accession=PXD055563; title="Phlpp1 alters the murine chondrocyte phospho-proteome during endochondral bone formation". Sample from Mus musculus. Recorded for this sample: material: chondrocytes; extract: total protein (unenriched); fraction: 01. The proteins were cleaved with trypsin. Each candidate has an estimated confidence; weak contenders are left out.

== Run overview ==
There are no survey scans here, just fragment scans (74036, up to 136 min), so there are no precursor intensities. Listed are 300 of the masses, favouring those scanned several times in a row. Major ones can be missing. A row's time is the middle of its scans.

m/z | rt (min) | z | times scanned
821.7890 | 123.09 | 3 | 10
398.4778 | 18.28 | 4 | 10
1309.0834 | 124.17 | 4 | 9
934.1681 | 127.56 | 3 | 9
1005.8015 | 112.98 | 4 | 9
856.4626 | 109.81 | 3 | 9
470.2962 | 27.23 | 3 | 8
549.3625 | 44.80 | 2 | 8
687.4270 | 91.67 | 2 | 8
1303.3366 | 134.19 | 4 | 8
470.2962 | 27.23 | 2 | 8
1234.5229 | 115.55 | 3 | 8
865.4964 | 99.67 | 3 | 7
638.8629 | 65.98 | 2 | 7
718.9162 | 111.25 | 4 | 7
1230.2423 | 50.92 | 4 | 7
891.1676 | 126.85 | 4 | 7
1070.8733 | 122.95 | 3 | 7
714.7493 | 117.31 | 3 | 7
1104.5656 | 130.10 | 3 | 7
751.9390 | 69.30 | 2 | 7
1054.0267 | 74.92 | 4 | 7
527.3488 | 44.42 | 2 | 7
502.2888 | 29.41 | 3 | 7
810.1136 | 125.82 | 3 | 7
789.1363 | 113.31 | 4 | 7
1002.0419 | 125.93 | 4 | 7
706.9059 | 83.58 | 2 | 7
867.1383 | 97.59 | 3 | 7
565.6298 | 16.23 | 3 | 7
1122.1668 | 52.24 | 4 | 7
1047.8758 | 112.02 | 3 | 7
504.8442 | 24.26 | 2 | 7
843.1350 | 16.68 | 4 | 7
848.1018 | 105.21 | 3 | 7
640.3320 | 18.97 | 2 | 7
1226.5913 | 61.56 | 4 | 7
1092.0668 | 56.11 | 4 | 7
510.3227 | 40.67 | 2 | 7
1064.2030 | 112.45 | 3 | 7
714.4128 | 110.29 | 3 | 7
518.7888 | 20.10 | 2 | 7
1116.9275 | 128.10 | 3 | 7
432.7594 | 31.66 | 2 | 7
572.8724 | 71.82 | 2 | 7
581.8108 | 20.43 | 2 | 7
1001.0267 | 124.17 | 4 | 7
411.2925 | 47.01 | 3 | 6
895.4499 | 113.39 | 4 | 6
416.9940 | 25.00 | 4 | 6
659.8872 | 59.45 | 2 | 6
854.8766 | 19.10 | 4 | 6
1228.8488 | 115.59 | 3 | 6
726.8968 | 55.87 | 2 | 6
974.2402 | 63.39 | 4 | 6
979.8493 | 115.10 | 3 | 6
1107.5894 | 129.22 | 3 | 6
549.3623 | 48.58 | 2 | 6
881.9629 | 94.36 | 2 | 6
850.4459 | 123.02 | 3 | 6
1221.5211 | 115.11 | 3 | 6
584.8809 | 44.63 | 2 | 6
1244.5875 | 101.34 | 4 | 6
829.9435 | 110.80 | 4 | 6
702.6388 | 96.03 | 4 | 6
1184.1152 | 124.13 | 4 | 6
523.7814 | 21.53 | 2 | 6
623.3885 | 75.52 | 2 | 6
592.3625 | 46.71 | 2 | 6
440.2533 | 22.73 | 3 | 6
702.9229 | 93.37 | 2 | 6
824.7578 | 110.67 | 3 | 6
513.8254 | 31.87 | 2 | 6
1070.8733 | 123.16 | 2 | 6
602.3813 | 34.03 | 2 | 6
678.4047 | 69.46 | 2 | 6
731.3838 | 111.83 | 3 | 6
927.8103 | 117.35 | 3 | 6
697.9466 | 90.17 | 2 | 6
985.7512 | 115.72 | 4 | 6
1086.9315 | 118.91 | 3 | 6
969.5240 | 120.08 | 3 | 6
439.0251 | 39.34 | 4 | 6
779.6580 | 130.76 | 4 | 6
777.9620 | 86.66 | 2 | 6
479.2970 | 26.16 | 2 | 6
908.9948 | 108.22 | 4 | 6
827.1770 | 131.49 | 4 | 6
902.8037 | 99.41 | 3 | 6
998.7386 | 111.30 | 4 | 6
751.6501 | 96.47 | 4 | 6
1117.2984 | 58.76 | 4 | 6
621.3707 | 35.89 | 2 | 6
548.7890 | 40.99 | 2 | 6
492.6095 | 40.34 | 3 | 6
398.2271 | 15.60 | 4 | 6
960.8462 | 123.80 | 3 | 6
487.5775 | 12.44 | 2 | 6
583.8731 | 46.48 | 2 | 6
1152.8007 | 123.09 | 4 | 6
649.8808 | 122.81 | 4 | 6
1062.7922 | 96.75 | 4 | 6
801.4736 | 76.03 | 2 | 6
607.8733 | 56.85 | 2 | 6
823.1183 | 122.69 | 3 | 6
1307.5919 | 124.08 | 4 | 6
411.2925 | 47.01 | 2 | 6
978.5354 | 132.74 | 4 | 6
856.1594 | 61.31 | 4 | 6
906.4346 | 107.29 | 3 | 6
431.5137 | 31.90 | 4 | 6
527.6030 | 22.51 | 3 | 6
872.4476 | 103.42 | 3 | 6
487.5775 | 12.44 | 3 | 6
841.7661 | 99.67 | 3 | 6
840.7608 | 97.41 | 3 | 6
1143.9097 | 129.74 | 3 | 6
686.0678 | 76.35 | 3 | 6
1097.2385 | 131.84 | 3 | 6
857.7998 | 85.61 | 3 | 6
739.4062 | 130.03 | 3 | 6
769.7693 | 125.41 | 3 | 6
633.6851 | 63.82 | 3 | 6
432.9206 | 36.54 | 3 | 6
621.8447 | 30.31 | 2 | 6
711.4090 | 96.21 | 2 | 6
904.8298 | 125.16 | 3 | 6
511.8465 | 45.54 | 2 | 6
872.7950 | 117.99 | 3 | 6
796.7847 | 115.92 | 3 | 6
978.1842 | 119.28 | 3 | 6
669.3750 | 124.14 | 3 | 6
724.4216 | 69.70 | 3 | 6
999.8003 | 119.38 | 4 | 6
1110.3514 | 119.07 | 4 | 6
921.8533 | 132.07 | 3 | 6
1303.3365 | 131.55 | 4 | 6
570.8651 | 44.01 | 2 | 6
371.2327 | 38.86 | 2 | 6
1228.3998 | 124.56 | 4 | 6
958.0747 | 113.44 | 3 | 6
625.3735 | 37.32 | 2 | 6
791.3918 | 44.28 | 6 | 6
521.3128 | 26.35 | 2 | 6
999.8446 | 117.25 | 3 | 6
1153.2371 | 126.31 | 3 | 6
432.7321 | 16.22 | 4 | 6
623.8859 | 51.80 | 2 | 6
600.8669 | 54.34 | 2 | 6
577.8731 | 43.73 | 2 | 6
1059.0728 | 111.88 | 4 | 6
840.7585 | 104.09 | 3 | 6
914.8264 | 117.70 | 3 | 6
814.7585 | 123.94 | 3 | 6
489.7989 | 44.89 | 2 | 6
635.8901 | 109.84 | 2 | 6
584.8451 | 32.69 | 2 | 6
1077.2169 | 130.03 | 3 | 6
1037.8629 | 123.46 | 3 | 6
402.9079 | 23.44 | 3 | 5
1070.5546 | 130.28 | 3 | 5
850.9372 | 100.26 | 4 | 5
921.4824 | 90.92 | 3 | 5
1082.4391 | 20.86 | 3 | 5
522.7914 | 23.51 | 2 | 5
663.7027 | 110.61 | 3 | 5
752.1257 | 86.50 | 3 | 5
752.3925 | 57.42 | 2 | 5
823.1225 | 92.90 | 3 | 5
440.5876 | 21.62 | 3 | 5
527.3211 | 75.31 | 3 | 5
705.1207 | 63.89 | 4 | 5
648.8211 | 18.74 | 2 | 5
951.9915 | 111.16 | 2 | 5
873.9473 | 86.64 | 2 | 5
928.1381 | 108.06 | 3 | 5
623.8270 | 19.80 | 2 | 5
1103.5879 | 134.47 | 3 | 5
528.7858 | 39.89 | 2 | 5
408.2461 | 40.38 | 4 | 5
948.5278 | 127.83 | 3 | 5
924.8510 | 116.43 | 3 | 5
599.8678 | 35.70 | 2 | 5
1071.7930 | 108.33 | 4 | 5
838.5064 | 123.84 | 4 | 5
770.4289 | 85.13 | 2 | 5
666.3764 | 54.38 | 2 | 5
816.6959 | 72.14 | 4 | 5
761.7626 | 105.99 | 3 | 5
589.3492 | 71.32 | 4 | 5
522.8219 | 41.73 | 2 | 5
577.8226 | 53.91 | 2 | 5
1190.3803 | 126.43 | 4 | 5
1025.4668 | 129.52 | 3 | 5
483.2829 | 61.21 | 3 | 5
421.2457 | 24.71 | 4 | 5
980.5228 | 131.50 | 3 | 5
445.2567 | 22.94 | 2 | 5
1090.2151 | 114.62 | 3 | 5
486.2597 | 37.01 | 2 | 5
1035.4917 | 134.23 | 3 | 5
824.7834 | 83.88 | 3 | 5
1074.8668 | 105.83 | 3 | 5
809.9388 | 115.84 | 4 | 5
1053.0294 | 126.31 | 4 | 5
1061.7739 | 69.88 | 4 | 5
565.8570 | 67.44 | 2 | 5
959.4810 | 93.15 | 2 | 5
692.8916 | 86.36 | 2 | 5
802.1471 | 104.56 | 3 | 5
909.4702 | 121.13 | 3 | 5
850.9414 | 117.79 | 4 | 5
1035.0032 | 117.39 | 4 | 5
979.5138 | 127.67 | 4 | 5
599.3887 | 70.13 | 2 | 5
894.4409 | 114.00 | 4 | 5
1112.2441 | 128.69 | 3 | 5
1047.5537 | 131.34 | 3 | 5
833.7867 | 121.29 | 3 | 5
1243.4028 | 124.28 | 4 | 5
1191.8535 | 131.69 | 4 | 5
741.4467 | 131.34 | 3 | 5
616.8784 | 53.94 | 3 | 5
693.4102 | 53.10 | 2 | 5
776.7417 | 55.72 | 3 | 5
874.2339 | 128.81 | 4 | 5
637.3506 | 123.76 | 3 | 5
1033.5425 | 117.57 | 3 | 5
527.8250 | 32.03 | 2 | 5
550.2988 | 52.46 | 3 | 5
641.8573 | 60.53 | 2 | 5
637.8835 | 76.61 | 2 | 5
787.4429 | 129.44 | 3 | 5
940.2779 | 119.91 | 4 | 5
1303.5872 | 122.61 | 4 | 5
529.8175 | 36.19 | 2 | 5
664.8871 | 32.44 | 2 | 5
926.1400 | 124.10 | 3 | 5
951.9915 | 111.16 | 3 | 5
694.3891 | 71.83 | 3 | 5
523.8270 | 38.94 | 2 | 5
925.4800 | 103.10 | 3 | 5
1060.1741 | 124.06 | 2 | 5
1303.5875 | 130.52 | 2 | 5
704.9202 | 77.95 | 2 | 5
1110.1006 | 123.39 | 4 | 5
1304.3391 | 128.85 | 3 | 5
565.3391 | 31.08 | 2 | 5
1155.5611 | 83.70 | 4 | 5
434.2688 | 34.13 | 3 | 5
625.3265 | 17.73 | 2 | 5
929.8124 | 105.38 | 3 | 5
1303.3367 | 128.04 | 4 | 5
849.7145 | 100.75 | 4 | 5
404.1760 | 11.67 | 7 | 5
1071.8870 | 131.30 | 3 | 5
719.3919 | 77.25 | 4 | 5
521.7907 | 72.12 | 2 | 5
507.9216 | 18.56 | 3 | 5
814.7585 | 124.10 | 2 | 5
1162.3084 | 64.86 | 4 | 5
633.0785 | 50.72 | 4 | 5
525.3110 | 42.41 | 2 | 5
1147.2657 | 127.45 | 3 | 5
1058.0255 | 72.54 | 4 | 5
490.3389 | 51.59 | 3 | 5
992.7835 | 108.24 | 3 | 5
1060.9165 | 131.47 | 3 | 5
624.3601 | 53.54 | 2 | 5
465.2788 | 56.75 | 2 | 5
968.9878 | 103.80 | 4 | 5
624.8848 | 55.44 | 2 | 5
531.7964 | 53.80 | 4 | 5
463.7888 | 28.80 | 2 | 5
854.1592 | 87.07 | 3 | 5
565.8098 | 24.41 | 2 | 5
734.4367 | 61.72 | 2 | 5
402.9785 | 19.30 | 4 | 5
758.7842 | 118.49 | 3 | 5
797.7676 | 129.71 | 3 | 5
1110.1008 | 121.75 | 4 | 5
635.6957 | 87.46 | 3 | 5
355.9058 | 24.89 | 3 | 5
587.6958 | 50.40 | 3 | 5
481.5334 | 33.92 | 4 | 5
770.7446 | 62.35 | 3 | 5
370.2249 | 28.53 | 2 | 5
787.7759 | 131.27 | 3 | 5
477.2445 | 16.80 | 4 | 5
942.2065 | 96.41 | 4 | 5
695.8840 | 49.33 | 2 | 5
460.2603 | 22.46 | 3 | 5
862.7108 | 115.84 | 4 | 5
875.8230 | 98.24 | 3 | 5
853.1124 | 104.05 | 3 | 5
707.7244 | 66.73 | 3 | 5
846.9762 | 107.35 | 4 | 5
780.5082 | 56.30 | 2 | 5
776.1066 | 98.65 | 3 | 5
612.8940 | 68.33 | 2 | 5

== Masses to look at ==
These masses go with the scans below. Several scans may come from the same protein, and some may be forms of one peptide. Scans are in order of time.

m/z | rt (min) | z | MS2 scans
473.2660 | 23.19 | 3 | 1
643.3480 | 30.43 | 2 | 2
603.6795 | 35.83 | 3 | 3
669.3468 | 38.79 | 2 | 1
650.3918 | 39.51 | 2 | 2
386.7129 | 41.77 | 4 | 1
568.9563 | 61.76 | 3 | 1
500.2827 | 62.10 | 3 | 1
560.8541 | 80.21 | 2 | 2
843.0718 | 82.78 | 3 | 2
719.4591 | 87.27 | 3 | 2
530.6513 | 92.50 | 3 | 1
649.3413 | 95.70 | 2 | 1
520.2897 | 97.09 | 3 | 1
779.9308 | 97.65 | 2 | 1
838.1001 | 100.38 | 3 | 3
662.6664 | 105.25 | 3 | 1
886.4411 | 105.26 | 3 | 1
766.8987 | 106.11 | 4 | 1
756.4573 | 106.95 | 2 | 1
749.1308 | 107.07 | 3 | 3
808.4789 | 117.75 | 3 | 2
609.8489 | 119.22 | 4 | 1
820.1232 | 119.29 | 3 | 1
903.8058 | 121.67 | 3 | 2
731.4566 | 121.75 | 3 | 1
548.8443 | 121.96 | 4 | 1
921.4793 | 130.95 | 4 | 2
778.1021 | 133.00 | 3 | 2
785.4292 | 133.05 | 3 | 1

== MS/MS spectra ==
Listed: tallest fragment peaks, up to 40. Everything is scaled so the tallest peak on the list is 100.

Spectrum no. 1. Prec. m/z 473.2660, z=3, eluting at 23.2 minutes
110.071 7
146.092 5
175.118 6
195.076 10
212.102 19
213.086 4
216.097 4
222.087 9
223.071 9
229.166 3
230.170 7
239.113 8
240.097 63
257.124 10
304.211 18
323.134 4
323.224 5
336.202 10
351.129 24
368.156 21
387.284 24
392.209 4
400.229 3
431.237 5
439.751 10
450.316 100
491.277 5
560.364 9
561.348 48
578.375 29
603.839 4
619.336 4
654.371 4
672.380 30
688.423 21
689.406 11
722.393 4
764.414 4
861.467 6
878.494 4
Possible sequences:
- [TMTpro]-SRSEPPRER 90%
Protein: Regulating synaptic membrane exocytosis protein 1 (Rims1, Q99NE5)
Interpreted peaks: y1 = 175.118 | y5 = 654.371 | y6²⁺ = 392.209 | b4 = 764.414 | b5 = 861.467 | b5²⁺ = 431.237

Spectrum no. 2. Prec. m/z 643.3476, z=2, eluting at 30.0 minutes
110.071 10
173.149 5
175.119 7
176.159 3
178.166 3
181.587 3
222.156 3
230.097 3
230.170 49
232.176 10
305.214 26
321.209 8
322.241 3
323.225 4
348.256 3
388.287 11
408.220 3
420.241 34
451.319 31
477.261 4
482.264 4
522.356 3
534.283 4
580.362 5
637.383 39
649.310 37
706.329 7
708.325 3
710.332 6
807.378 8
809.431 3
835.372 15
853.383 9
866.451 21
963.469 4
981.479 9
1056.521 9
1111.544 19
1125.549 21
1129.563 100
Possible sequences:
- [TMTpro]-N[Deamidated]GGDGEK[TMTpro] 99%
Protein: Ubiquitin carboxyl-terminal hydrolase 9X (Usp9x, P70398)
Interpreted peaks: y1 = 451.319 | y2 = 580.362 | y3 = 637.383 | y5 = 809.431 | y6 = 866.451 | b1 = 420.241 | b2 = 477.261 | b3 = 534.283 | b4 = 649.310 | b5 = 706.329 | b6 = 835.372 | a6 = 807.378 | whole tag = 305.214

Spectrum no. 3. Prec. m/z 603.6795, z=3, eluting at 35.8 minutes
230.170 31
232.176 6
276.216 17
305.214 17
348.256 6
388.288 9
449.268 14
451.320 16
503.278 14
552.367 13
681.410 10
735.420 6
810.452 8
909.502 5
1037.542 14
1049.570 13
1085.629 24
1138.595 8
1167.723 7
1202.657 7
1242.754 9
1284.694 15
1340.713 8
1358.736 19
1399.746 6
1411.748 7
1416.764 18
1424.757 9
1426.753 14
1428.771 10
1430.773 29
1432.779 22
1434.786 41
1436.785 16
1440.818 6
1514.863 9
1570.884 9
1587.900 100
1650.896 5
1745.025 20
Possible sequences:
- [TMTpro]-M[Oxidation]DK[TMTpro]EETK[TMTpro] 90%
Protein: Calumenin (Calu, O35887)
Interpreted peaks: y1 = 451.320 | y2 = 552.367 | y3 = 681.410 | y4 = 810.452 | y5 = 1242.754 | b2-CH4SO = 503.278 | whole tag = 305.214

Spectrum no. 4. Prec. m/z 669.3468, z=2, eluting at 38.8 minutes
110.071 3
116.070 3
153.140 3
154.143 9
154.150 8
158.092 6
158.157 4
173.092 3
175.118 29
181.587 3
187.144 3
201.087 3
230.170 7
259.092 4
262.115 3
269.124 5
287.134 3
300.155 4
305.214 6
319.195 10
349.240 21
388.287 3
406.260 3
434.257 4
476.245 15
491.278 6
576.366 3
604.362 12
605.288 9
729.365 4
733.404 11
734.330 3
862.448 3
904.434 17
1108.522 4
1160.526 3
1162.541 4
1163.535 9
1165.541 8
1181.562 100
Possible sequences:
- [TMTpro]-EGIEETAER 99%
Protein: S1 RNA-binding domain-containing protein 1 (Srbd1, Q497V5)
Interpreted peaks: y1 = 175.118 | y4 = 476.245 | y5 = 605.288 | y6 = 734.330 | y8 = 904.434 | b1 = 434.257 | b2 = 491.278 | b3 = 604.362 | b4 = 733.404 | b5 = 862.448 | y1-NH3 = 158.092 | y2-NH3 = 287.134 | a1 = 406.260 | a3 = 576.366 | int. GIE = 300.155 | whole tag = 305.214

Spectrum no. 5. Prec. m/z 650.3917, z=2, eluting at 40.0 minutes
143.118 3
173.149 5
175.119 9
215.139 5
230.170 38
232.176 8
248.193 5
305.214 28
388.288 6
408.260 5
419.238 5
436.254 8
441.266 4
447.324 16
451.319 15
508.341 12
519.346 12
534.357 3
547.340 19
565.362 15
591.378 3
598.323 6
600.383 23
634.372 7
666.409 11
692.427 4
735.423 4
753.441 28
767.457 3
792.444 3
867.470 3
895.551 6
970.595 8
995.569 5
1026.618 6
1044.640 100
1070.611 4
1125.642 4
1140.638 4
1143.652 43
Possible sequences:
- [TMTpro]-ITSEGGK[TMTpro] 45%
Protein: Nucleotide-binding oligomerization domain-containing protein 1 (Nod1, Q8BHB0), if the peptide is right
Interpreted peaks: y1 = 451.319 | y2 = 508.341 | y3 = 565.362 | b2 = 519.346 | b4 = 735.423 | b5 = 792.444 | whole tag = 305.214

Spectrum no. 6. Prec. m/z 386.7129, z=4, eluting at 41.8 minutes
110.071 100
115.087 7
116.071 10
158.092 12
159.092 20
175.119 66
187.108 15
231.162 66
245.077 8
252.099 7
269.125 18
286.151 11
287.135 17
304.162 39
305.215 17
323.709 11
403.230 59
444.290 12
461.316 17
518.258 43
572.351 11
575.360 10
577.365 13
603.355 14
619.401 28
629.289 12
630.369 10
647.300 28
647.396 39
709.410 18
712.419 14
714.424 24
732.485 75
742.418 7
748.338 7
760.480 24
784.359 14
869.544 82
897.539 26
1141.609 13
Possible sequences:
- [TMTpro]-RWIHEDVER 99%
Protein: Calumenin (Calu, O35887)
Interpreted peaks: y1 = 175.119 | y2 = 304.162 | y3 = 403.230 | y4 = 518.258 | y5 = 647.300 | y6 = 784.359 | b1 = 461.316 | b1²⁺ = 231.162 | b2 = 647.396 | b3 = 760.480 | b4 = 897.539 | b6 = 1141.609 | y1-NH3 = 158.092 | y2-H2O = 286.151 | y2-NH3 = 287.135 | y5-H2O = 629.289 | b2-NH3 = 630.369 | a2 = 619.401 | a3 = 732.485 | a4 = 869.544 | int. ED = 245.077 | immonium H = 110.071 | immonium W = 159.092 | whole tag = 305.215

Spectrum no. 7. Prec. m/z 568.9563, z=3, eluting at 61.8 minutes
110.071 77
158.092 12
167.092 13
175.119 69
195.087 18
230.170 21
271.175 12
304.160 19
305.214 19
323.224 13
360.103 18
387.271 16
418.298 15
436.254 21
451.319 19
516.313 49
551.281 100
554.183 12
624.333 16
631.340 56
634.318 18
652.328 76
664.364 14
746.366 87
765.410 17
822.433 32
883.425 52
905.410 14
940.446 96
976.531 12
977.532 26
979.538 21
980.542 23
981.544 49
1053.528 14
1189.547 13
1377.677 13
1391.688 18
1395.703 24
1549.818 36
Possible sequences:
- [TMTpro]-MDTIGHDDEVIR 99%
Protein: Ubiquitin carboxyl-terminal hydrolase 9X (Usp9x, P70398)
Interpreted peaks: y1 = 175.119 | y3 = 387.271 | y4 = 516.313 | y5 = 631.340 | y6 = 746.366 | y7 = 883.425 | y8 = 940.446 | y9 = 1053.528 | b1 = 436.254 | b2 = 551.281 | b3 = 652.328 | b4 = 765.410 | b5 = 822.433 | b8 = 1189.547 | y1-NH3 = 158.092 | y2-NH3 = 271.175 | b3-H2O = 634.318 | a3 = 624.333 | int. GH-CO = 167.092 | int. GH = 195.087 | int. DDE = 360.103 | immonium H = 110.071 | whole tag = 305.214

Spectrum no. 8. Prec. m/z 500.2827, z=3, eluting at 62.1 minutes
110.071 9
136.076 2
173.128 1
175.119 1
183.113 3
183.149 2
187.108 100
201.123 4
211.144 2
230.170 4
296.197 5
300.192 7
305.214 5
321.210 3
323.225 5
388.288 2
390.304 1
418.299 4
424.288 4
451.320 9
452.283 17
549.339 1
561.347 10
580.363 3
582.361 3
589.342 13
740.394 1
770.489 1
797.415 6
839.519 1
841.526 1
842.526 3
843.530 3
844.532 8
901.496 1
Possible sequences:
- [TMTpro]-FHIGC[Carbamidomethyl]EK[TMTpro] 99%
Protein: Ubiquitin carboxyl-terminal hydrolase 9X (Usp9x, P70398)
Interpreted peaks: y1 = 451.320 | y2 = 580.363 | y3 = 740.394 | y4 = 797.415 | b1 = 452.283 | b2 = 589.342 | a1 = 424.288 | a2 = 561.347 | immonium H = 110.071 | whole tag = 305.214

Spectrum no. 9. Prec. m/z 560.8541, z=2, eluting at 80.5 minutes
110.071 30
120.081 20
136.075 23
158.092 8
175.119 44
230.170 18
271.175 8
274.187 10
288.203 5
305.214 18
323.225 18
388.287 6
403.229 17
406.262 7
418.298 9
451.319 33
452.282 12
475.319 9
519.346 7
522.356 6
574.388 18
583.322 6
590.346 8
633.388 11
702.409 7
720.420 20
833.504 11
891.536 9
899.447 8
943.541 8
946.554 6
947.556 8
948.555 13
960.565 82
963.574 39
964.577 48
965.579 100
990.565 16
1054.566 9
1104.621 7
Possible sequences:
- [TMTpro]-TLNSLLR 99%
Protein: Protein bicaudal D homolog 2 (Bicd2, Q921C5)
Interpreted peaks: y1 = 175.119 | y2 = 288.203 | b1 = 406.262 | b2 = 519.346 | b3 = 633.388 | b4 = 720.420 | b5 = 833.504 | y1-NH3 = 158.092 | y2-NH3 = 271.175 | b4-H2O = 702.409 | whole tag = 305.214

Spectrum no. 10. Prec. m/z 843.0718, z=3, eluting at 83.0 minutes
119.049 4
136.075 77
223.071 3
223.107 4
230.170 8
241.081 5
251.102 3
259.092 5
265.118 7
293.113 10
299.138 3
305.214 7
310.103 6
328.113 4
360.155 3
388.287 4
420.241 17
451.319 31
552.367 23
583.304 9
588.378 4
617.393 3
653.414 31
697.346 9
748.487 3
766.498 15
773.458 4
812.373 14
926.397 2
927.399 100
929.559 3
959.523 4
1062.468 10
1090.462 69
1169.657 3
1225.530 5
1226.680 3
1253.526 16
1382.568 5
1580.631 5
Possible sequences:
- [TMTpro]-DYNDDYYEESYLTTK[TMTpro] 99%
Protein: Emerin (Emd, O08579)
Interpreted peaks: y1 = 451.319 | y2 = 552.367 | y3 = 653.414 | y4 = 766.498 | y5 = 929.559 | b1 = 420.241 | b2 = 583.304 | b3 = 697.346 | b4 = 812.373 | b5 = 927.399 | b6 = 1090.462 | b7 = 1253.526 | b8 = 1382.568 | y4-H2O = 748.487 | b10-H2O = 1580.631 | a6 = 1062.468 | a7 = 1225.530 | int. SY-CO = 223.107 | int. EE-H2O = 241.081 | int. SY = 251.102 | int. EE = 259.092 | int. YE-CO = 265.118 | int. YE = 293.113 | immonium Y = 136.075 | whole tag = 305.214

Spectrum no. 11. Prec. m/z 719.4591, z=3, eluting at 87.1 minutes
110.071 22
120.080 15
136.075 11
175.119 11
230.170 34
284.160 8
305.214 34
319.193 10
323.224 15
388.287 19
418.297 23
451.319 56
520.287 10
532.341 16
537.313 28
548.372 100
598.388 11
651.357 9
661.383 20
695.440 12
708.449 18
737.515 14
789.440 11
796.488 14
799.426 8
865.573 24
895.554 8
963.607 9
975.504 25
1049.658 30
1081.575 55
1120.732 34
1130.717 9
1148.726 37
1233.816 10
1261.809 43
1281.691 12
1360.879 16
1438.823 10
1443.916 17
Possible sequences:
- [TMTpro]-K[TMTpro]QPSVLVTFPK[TMTpro] 99%
Protein: Ankyrin repeat domain-containing protein 17 (Ankrd17, Q99NH0)
Interpreted peaks: y1 = 451.319 | y2 = 548.372 | y3 = 695.440 | y4 = 796.488 | y5 = 895.554 | b1 = 737.515 | b2 = 865.573 | b4 = 1049.658 | b5 = 1148.726 | b6 = 1261.809 | b7 = 1360.879 | b5-H2O = 1130.717 | b8-H2O = 1443.916 | a5 = 1120.732 | a6 = 1233.816 | int. PSV = 284.160 | immonium F = 120.080 | whole tag = 305.214

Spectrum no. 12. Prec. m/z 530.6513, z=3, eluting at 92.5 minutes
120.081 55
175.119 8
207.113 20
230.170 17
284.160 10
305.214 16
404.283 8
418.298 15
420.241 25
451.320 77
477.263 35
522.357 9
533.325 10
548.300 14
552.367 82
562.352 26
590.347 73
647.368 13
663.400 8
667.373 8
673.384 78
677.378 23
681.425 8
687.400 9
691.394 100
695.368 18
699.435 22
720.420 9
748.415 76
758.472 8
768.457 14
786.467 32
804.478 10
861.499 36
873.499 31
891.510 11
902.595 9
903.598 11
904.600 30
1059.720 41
Possible sequences:
- [TMTpro]-DGLTISFTK[TMTpro] 99%
Protein: Ubiquitin carboxyl-terminal hydrolase 9X (Usp9x, P70398)
Interpreted peaks: y1 = 451.320 | y2 = 552.367 | y3 = 699.435 | y4 = 786.467 | b1 = 420.241 | b2 = 477.263 | b3 = 590.347 | b4 = 691.394 | b5 = 804.478 | b6 = 891.510 | y3-H2O = 681.425 | y4-H2O = 768.457 | b4-H2O = 673.384 | b6-H2O = 873.499 | a3 = 562.352 | a4 = 663.400 | immonium F = 120.081 | whole tag = 305.214

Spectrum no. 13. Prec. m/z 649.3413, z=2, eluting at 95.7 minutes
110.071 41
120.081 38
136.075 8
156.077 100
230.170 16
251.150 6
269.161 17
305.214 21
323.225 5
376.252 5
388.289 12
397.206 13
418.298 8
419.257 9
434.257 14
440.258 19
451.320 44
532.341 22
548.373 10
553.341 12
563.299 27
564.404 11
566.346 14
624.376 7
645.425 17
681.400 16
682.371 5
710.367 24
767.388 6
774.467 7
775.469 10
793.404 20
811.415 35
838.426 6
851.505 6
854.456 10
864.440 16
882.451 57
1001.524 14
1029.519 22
Possible sequences:
- [TMTpro]-EEFTAFLH 99%
Protein: Calumenin (Calu, O35887) (or a close relative)
Interpreted peaks: y1 = 156.077 | y2 = 269.161 | b1 = 434.257 | b2 = 563.299 | b3 = 710.367 | b4 = 811.415 | b5 = 882.451 | b6 = 1029.519 | y2-H2O = 251.150 | b4-H2O = 793.404 | a3 = 682.371 | a5 = 854.456 | a6 = 1001.524 | immonium H = 110.071 | immonium F = 120.081 | whole tag = 305.214

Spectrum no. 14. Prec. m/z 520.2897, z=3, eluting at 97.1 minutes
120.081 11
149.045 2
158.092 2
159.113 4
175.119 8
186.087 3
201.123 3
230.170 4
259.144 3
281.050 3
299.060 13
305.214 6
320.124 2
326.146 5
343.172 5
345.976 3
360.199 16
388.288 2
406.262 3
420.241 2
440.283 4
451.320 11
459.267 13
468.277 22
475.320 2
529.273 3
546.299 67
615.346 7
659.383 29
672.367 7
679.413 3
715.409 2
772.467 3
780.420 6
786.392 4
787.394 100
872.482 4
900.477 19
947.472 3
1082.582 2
Possible sequences:
- [TMTpro]-YFGDIISVGQR 99%
Protein: Isochorismatase domain-containing protein 1 (Isoc1, Q91V64)
Interpreted peaks: y1 = 175.119 | y3 = 360.199 | y4 = 459.267 | y5 = 546.299 | y6 = 659.383 | y7 = 772.467 | b1 = 468.277 | b2 = 615.346 | b3 = 672.367 | b4 = 787.394 | b5 = 900.477 | y1-NH3 = 158.092 | y3-NH3 = 343.172 | y5-NH3 = 529.273 | b7-H2O = 1082.582 | a1 = 440.283 | a5 = 872.482 | int. GQ = 186.087 | int. IS = 201.123 | int. FGD = 320.124 | immonium F = 120.081 | whole tag = 305.214

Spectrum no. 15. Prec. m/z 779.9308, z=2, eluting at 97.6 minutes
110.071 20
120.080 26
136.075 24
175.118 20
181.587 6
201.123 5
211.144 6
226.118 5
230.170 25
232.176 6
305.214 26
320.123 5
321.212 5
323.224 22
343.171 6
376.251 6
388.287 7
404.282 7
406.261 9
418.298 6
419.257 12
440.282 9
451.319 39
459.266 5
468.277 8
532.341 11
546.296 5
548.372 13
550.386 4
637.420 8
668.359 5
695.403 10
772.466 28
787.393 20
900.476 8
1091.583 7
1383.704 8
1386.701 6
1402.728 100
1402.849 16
The same neutral mass as scan 14, at another charge. Shared peaks include scan 14's b1, b4, b5, y1, y4, y5 and y7.
Possible sequences:
- [TMTpro]-YFGDIISVGQR 99%
Protein: Isochorismatase domain-containing protein 1 (Isoc1, Q91V64)
Interpreted peaks: y1 = 175.118 | y4 = 459.266 | y5 = 546.296 | y7 = 772.466 | y10 = 1091.583 | b1 = 468.277 | b4 = 787.393 | b5 = 900.476 | y3-NH3 = 343.171 | a1 = 440.282 | int. FGD = 320.123 | immonium F = 120.080 | immonium Y = 136.075 | whole tag = 305.214

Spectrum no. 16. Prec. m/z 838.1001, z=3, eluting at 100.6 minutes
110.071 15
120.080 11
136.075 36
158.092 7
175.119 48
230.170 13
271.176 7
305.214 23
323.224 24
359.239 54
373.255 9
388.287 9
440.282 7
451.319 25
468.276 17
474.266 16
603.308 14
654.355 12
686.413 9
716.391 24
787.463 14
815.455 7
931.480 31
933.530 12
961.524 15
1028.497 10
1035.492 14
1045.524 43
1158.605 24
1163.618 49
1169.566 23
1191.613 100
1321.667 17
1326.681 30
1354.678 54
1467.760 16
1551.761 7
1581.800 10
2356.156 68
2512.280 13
Possible sequences:
- [TMTpro]-RLEEETEYLNSQLEDAIR 99%
Protein: Protein bicaudal D homolog 2 (Bicd2, Q921C5)
Interpreted peaks: y1 = 175.119 | y3 = 359.239 | y4 = 474.266 | y5 = 603.308 | y6 = 716.391 | y8 = 931.480 | y9 = 1045.524 | y10 = 1158.605 | y11 = 1321.667 | y13 = 1551.761 | b5 = 961.524 | b7 = 1191.613 | b8 = 1354.678 | b9 = 1467.760 | b10 = 1581.800 | y1-NH3 = 158.092 | y2-NH3 = 271.176 | y9-NH3 = 1028.497 | b3-NH3 = 686.413 | b4-NH3 = 815.455 | a5 = 933.530 | a7 = 1163.618 | a8 = 1326.681 | parent = 2512.280 | immonium Y = 136.075 | whole tag = 305.214

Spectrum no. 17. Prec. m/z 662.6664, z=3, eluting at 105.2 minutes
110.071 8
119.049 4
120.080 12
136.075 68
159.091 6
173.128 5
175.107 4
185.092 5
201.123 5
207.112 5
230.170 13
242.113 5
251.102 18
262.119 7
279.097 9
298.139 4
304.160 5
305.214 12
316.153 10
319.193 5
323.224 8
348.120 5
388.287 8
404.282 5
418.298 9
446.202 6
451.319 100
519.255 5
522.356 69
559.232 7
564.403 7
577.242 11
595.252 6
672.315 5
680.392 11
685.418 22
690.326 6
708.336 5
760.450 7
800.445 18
Possible sequences:
- TTGFGMIYDSLDYAK[TMTpro] 90%
Protein: Small ribosomal subunit protein eS24 (Rps24, P62849)
Interpreted peaks: y1 = 451.319 | y2 = 522.356 | y3 = 685.418 | y4 = 800.445 | b6 = 595.252 | b7 = 708.336 | b2-H2O = 185.092 | b3-H2O = 242.113 | b5-H2O = 446.202 | b6-H2O = 577.242 | b7-H2O = 690.326 | a2 = 175.107 | int. SL-CO = 173.128 | int. SL = 201.123 | int. YD-CO = 251.102 | int. GFG = 262.119 | int. YD = 279.097 | immonium F = 120.080 | immonium Y = 136.075 | whole tag = 305.214

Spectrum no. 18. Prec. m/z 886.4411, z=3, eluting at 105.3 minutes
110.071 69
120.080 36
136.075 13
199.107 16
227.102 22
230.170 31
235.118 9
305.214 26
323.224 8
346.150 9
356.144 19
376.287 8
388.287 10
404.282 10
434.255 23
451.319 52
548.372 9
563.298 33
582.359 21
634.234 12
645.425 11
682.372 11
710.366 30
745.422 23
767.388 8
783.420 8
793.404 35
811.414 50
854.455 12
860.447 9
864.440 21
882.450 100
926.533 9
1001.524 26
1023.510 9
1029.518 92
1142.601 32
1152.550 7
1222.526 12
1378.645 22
Against scan 13, the neutral mass is about 1359.63 Da heavier. Shared peaks include that scan's b1, b2, b3, b4, b5 and b6.
Possible sequences:
- [TMTpro]-EEFTAFLHPEEYDYMK[TMTpro] 99%
Protein: Calumenin (Calu, O35887)
Interpreted peaks: y1 = 451.319 | y2 = 582.359 | y3 = 745.422 | y4 = 860.447 | y5 = 1023.510 | y6 = 1152.550 | y8 = 1378.645 | b1 = 434.255 | b2 = 563.298 | b3 = 710.366 | b4 = 811.414 | b5 = 882.450 | b6 = 1029.518 | b7 = 1142.601 | b4-H2O = 793.404 | b5-H2O = 864.440 | a3 = 682.372 | a4 = 783.420 | a5 = 854.455 | a6 = 1001.524 | int. PE-CO = 199.107 | int. PE = 227.102 | int. HP = 235.118 | int. PEE = 356.144 | int. PEEYD = 634.234 | immonium H = 110.071 | immonium F = 120.080 | immonium Y = 136.075 | whole tag = 305.214

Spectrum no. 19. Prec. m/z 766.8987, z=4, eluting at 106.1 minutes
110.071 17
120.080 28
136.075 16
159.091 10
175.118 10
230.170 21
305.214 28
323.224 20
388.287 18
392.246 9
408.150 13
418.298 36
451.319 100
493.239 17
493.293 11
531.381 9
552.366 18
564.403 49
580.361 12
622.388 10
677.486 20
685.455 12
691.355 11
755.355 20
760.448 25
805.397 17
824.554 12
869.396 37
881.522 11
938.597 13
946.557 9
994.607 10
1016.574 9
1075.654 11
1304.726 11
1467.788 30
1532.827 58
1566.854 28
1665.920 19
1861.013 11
Possible sequences:
- [TMTpro]-STM[Oxidation]DNPTTTQYANLMHNFILK[TMTpro] 99%
Protein: Dynein light chain roadblock-type 1 (Dynlrb1, P62627)
Interpreted peaks: y1 = 451.319 | y2 = 564.403 | y3 = 677.486 | y4 = 824.554 | y5 = 938.597 | y6 = 1075.654 | b1 = 392.246 | b2 = 493.293 | b4 = 755.355 | b5 = 869.396 | b4-CH4SO = 691.355 | b5-CH4SO = 805.397 | immonium H = 110.071 | immonium F = 120.080 | immonium Y = 136.075 | whole tag = 305.214

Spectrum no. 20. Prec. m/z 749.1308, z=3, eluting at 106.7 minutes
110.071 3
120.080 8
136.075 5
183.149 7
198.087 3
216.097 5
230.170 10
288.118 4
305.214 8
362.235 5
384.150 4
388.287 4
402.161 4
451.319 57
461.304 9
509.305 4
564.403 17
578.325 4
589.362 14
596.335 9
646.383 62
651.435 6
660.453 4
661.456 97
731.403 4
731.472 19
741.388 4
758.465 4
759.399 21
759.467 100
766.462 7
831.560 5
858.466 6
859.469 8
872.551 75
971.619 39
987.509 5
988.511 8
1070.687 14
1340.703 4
Possible sequences:
- [TMTpro]-GVQGIIVVNTEGIPIK[TMTpro] 99%
Protein: Dynein light chain roadblock-type 1 (Dynlrb1, P62627)
Interpreted peaks: y1 = 451.319 | y2 = 564.403 | y3 = 661.456 | y5 = 831.560 | b1 = 362.235 | b2 = 461.304 | b3 = 589.362 | b4 = 646.383 | b5 = 759.467 | b6 = 872.551 | b7 = 971.619 | b8 = 1070.687 | a5 = 731.472 | int. NT-H2O = 198.087 | int. NT = 216.097 | int. TEG = 288.118 | int. NTEG = 402.161 | whole tag = 305.214

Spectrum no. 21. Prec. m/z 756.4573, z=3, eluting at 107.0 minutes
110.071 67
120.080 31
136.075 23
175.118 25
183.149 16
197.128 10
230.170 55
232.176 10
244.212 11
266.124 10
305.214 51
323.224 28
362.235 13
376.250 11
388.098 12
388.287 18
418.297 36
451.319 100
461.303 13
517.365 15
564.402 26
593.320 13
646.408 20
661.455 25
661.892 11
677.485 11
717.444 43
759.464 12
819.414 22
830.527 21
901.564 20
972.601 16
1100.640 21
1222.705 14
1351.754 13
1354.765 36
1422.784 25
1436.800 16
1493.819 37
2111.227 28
Relative to scan 20, the neutral mass is about 21.98 Da heavier. Shared peaks include that scan's b1, b2, b5, y1, y2 and y3.
Possible sequences:
- [TMTpro]-GVQGIIVVNTEGIPIK[TMTpro] with a sodium ion in place of a proton (+21.982 Da) (unlocalised) 90%
Protein: Dynein light chain roadblock-type 1 (Dynlrb1, P62627)
Interpreted peaks: y1 = 451.319 | y2 = 564.402 | y3 = 661.455 | b1 = 362.235 | b2 = 461.303 | b5 = 759.464 | b11 = 1436.800 | b12 = 1493.819 | whole tag = 305.214

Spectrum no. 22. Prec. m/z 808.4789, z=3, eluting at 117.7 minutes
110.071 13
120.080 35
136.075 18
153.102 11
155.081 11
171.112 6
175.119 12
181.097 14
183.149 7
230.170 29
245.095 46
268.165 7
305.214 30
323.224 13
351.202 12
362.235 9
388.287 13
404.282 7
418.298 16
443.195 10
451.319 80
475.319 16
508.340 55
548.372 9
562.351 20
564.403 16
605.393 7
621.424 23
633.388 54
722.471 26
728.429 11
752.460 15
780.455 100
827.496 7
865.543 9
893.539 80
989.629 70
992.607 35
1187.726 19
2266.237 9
Possible sequences:
- [TMTpro]-GISAFLVPM[Oxidation]PTPGLTLGK[TMTpro] 99%
Protein: Short-chain specific acyl-CoA dehydrogenase, mitochondrial (Acads, Q07417)
Interpreted peaks: y1 = 451.319 | y2 = 508.340 | y3 = 621.424 | y4 = 722.471 | y7 = 989.629 | y9 = 1187.726 | b1 = 362.235 | b2 = 475.319 | b3 = 562.351 | b4 = 633.388 | b5 = 780.455 | b6 = 893.539 | b7 = 992.607 | a4 = 605.393 | a5 = 752.460 | a6 = 865.543 | int. PG = 155.081 | int. GL = 171.112 | int. PM[Oxidation] = 245.095 | int. PGL = 268.165 | int. PM[Oxidation]PT = 443.195 | immonium F = 120.080 | whole tag = 305.214

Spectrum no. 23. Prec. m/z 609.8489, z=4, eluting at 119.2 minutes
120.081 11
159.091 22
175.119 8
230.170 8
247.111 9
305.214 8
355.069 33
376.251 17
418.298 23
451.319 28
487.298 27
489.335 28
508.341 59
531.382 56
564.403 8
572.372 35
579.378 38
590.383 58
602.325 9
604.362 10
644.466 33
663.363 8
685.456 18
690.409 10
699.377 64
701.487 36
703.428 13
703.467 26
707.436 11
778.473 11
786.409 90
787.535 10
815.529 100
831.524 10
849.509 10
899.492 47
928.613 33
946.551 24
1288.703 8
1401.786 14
Possible sequences:
- [TMTpro]-ALTLQDLDNIWAAQAGK[TMTpro] 99%
Protein: Ubiquitin carboxyl-terminal hydrolase 9X (Usp9x, P70398)
Interpreted peaks: y1 = 451.319 | y2 = 508.341 | y3 = 579.378 | y4 = 707.436 | y5 = 778.473 | y6 = 849.509 | b1 = 376.251 | b2 = 489.335 | b3 = 590.383 | b4 = 703.467 | b5 = 831.524 | b6 = 946.551 | b9 = 1288.703 | b10 = 1401.786 | y4-NH3 = 690.409 | b3-H2O = 572.372 | b4-H2O = 685.456 | immonium W = 159.091 | whole tag = 305.214

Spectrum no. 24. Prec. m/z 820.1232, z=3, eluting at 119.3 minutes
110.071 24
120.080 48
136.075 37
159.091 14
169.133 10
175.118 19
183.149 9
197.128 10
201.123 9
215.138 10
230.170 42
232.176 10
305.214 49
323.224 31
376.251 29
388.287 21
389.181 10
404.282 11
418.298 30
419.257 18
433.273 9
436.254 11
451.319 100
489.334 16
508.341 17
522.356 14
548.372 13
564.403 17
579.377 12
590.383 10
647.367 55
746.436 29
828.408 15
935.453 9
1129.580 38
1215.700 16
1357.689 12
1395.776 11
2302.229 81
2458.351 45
Possible sequences:
- [TMTpro]-ALTLQDLDNIWAAQAGK[TMTpro] + a sodium ion in place of a proton (+21.982 Da) (site open) 40%
Protein: Ubiquitin carboxyl-terminal hydrolase 9X (Usp9x, P70398), if the peptide is right
Interpreted peaks: y1 = 451.319 | y2 = 508.341 | y3 = 579.377 | b1 = 376.251 | b2 = 489.334 | b3 = 590.383 | parent = 2458.351 | immonium W = 159.091 | whole tag = 305.214

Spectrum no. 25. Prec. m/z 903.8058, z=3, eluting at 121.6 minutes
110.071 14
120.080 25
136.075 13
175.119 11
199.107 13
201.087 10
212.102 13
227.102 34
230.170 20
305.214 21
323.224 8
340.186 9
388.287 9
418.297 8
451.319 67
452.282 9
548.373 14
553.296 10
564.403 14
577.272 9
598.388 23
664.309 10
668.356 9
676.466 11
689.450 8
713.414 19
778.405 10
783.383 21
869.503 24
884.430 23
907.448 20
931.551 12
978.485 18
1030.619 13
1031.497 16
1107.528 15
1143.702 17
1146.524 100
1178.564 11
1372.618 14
Possible sequences: unidentified

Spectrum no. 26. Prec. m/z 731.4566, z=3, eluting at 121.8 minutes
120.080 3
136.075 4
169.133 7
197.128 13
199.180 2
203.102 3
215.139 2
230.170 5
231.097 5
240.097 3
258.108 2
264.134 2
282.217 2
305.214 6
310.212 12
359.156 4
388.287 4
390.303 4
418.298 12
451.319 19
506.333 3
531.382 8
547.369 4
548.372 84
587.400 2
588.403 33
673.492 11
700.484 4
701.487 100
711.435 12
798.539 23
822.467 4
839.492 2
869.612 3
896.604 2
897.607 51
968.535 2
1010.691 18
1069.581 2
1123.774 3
Possible sequences:
- [TMTpro]-ILGIPVIITEQYPK[TMTpro] 99%
Protein: Isochorismatase domain-containing protein 1 (Isoc1, Q91V64)
Interpreted peaks: y1 = 451.319 | y2 = 548.372 | y3 = 711.435 | y4 = 839.492 | y5 = 968.535 | y6 = 1069.581 | b1 = 418.298 | b2 = 531.382 | b3 = 588.403 | b4 = 701.487 | b5 = 798.539 | b6 = 897.607 | b7 = 1010.691 | b8 = 1123.774 | y4-NH3 = 822.467 | a1 = 390.303 | a4 = 673.492 | a6 = 869.612 | int. PV-CO = 169.133 | int. PV = 197.128 | int. TE-CO = 203.102 | int. IT = 215.139 | int. TE = 231.097 | int. EQ-H2O = 240.097 | int. EQ = 258.108 | int. IPV = 310.212 | int. TEQ = 359.156 | immonium Y = 136.075 | whole tag = 305.214

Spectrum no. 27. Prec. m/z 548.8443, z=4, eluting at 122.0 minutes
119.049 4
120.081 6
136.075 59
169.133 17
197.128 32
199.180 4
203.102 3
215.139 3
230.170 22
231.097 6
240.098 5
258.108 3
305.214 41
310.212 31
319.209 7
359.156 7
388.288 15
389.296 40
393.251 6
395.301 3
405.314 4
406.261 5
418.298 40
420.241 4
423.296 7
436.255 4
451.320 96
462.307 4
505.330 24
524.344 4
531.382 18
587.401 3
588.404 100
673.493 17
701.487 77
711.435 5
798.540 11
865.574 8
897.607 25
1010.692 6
The same neutral mass as scan 26, at another charge and at about the same time. Recurring here: scan 26's b2, b3, b4, b5, b6, b7, y1 and y3.
Possible sequences:
- [TMTpro]-ILGIPVIITEQYPK[TMTpro] 99%
Protein: Isochorismatase domain-containing protein 1 (Isoc1, Q91V64)
Interpreted peaks: y1 = 451.320 | y3 = 711.435 | b1 = 418.298 | b2 = 531.382 | b3 = 588.404 | b4 = 701.487 | b5 = 798.540 | b6 = 897.607 | b7 = 1010.692 | a4 = 673.493 | int. PV-CO = 169.133 | int. PV = 197.128 | int. TE-CO = 203.102 | int. IT = 215.139 | int. TE = 231.097 | int. EQ-H2O = 240.098 | int. EQ = 258.108 | int. IPV = 310.212 | int. TEQ = 359.156 | int. IPVI = 423.296 | int. PVIIT = 524.344 | immonium Y = 136.075 | whole tag = 305.214

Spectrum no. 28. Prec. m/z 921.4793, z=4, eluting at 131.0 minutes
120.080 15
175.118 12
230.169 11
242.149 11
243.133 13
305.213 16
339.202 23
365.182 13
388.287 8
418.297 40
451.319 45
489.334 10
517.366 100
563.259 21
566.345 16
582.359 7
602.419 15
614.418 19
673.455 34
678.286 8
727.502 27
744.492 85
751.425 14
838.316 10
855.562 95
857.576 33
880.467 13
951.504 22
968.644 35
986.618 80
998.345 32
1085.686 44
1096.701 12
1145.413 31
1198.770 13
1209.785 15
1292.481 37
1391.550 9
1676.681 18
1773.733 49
Possible sequences:
- [TMTpro]-LVPLQIQLTTLGNLTPPSTVFFC[Carbamidomethyl]C[Carbamidomethyl]DMQER 99%
Protein: Isochorismatase domain-containing protein 1 (Isoc1, Q91V64)
Interpreted peaks: y1 = 175.118 | y4 = 563.259 | y5 = 678.286 | y6 = 838.316 | y7 = 998.345 | y8 = 1145.413 | y9 = 1292.481 | y10 = 1391.550 | y13 = 1676.681 | y14 = 1773.733 | b1 = 418.297 | b2 = 517.366 | b3 = 614.418 | b4 = 727.502 | b5 = 855.562 | b6 = 968.644 | b7 = 1096.701 | b8 = 1209.785 | int. LQ = 242.149 | int. PLQ = 339.202 | immonium F = 120.080 | whole tag = 305.213
Probable co-eluting peptide: [TMTpro]-IAIAALEVLEEENLAENADK[TMTpro] (3+, m/z 921.85): y1 = 451.319 | b2 = 489.334 | y2 = 566.345 | b3 = 602.419 | b4 = 673.455 | b5 = 744.492 | y4 = 751.425 | b6 = 857.576 | y5 = 880.467 | y6 = 951.504 | b7 = 986.618 | b8 = 1085.686 | b9 = 1198.770

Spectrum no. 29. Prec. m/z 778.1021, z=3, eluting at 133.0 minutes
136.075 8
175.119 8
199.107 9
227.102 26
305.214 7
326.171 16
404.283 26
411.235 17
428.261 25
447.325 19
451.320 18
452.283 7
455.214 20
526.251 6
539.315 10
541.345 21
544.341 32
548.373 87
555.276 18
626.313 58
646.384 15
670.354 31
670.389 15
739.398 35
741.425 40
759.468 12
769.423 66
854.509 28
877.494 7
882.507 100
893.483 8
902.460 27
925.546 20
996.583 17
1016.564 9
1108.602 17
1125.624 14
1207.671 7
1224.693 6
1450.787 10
Possible sequences:
- [TMTpro]-FSMVLPEVEAALAEIPGVR 99%
Protein: Isochorismatase domain-containing protein 1 (Isoc1, Q91V64)
Interpreted peaks: y1 = 175.119 | y4 = 428.261 | y5 = 541.345 | y6 = 670.389 | y7 = 741.425 | y8 = 854.509 | y9 = 925.546 | y10 = 996.583 | y11 = 1125.624 | y12 = 1224.693 | y14 = 1450.787 | b1 = 452.283 | b2 = 539.315 | b3 = 670.354 | b4 = 769.423 | b5 = 882.507 | b7 = 1108.602 | b8 = 1207.671 | y4-NH3 = 411.235 | int. PE-CO = 199.107 | int. PE = 227.102 | int. PEV = 326.171 | int. PEVE = 455.214 | int. PEVEA = 526.251 | whole tag = 305.214

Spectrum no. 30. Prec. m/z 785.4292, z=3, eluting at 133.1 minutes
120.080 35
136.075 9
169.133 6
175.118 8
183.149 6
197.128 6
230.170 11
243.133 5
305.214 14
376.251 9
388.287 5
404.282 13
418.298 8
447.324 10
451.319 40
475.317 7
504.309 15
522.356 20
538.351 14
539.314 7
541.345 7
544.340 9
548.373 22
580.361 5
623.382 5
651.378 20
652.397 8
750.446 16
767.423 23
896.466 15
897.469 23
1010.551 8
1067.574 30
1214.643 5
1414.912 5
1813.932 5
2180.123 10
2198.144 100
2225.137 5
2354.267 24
Possible sequences:
- [TMTpro]-FSMVLPEVEAALAEIPGVR with a sodium ion in place of a proton (+21.982 Da); the site is not settled 25%
Protein: Isochorismatase domain-containing protein 1 (Isoc1, Q91V64), if the peptide is right
Interpreted peaks: y1 = 175.118 | y5 = 541.345 | b2 = 539.314 | b14 = 1813.932 | parent = 2354.267 | immonium F = 120.080 | whole tag = 305.214

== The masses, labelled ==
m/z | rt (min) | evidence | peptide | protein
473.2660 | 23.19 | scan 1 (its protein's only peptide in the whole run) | [TMTpro]-SRSEPPRER | Rims1 (rests on one peptide)
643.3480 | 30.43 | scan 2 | [TMTpro]-N[Deamidated]GGDGEK[TMTpro] | Usp9x
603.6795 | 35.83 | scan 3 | [TMTpro]-M[Oxidation]DK[TMTpro]EETK[TMTpro] | Calu
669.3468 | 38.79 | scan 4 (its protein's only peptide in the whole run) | [TMTpro]-EGIEETAER | Srbd1 (rests on one peptide)
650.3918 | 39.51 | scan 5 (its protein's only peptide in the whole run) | [TMTpro]-ITSEGGK[TMTpro] (only a guess) | Nod1, if the peptide is right (rests on one peptide)
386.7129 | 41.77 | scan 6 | [TMTpro]-RWIHEDVER | Calu
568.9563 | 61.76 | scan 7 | [TMTpro]-MDTIGHDDEVIR | Usp9x
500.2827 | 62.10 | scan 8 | [TMTpro]-FHIGC[Carbamidomethyl]EK[TMTpro] | Usp9x
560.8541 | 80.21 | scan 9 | [TMTpro]-TLNSLLR | Bicd2
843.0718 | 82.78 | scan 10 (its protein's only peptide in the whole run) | [TMTpro]-DYNDDYYEESYLTTK[TMTpro] | Emd (rests on one peptide)
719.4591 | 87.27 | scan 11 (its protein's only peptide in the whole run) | [TMTpro]-K[TMTpro]QPSVLVTFPK[TMTpro] | Ankrd17 (rests on one peptide)
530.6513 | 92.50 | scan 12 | [TMTpro]-DGLTISFTK[TMTpro] | Usp9x
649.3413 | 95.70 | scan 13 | [TMTpro]-EEFTAFLH | Calu (or a close relative)
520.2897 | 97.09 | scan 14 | [TMTpro]-YFGDIISVGQR | Isoc1
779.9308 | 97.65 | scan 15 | [TMTpro]-YFGDIISVGQR | Isoc1
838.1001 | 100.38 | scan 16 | [TMTpro]-RLEEETEYLNSQLEDAIR | Bicd2
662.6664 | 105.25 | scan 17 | TTGFGMIYDSLDYAK[TMTpro] | Rps24
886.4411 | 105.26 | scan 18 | [TMTpro]-EEFTAFLHPEEYDYMK[TMTpro] | Calu
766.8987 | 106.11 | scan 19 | [TMTpro]-STM[Oxidation]DNPTTTQYANLMHNFILK[TMTpro] | Dynlrb1
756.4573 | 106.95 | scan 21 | [TMTpro]-GVQGIIVVNTEGIPIK[TMTpro] and a sodium ion in place of a proton (+21.982 Da), position not fixed by the fragments | Dynlrb1
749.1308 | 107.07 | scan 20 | [TMTpro]-GVQGIIVVNTEGIPIK[TMTpro] | Dynlrb1
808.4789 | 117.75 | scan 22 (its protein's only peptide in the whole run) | [TMTpro]-GISAFLVPM[Oxidation]PTPGLTLGK[TMTpro] | Acads (rests on one peptide)
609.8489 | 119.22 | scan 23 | [TMTpro]-ALTLQDLDNIWAAQAGK[TMTpro] | Usp9x
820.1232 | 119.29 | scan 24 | [TMTpro]-ALTLQDLDNIWAAQAGK[TMTpro] and a sodium ion in place of a proton (+21.982 Da), position not fixed by the fragments (only a guess) | Usp9x, if the peptide is right
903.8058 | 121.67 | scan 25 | unlabelled | -
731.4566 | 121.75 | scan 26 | [TMTpro]-ILGIPVIITEQYPK[TMTpro] | Isoc1
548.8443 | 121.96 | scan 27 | [TMTpro]-ILGIPVIITEQYPK[TMTpro] | Isoc1
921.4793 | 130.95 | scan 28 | [TMTpro]-LVPLQIQLTTLGNLTPPSTVFFC[Carbamidomethyl]C[Carbamidomethyl]DMQER | Isoc1
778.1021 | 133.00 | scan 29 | [TMTpro]-FSMVLPEVEAALAEIPGVR | Isoc1
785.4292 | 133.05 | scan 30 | [TMTpro]-FSMVLPEVEAALAEIPGVR, carrying a sodium ion in place of a proton (+21.982 Da) at an undetermined site (only a guess) | Isoc1, if the peptide is right

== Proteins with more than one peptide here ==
- Scans 2, 7, 8, 12 and 23: 5 peptides of Ubiquitin carboxyl-terminal hydrolase 9X (Usp9x, P70398). These scans cover residues 122-130, 425-441, 1447-1453, 1888-1894 and 1956-1967 of its 2559 residues. Scan 24 may belong here too.
- Scans 3, 6, 13 and 18: 4 peptides of Calumenin (Calu, O35887). These scans cover residues 103-111, 174-189 and 249-255 of its 315 residues. 1 of the peptides could also come from a close relative.
- Scans 9 and 16: 2 peptides of Protein bicaudal D homolog 2 (Bicd2, Q921C5). These scans cover residues 214-231 and 773-779 of its 820 residues.
- Scans 14, 15, 26, 27, 28 and 29: 4 peptides of Isochorismatase domain-containing protein 1 (Isoc1, Q91V64). These scans cover residues 96-124, 131-141, 148-161 and 184-202 of its 297 residues. Scan 30 may belong here too.
- Scans 19, 20 and 21: 2 peptides of Dynein light chain roadblock-type 1 (Dynlrb1, P62627). These scans cover residues 16-52 of its 96 residues.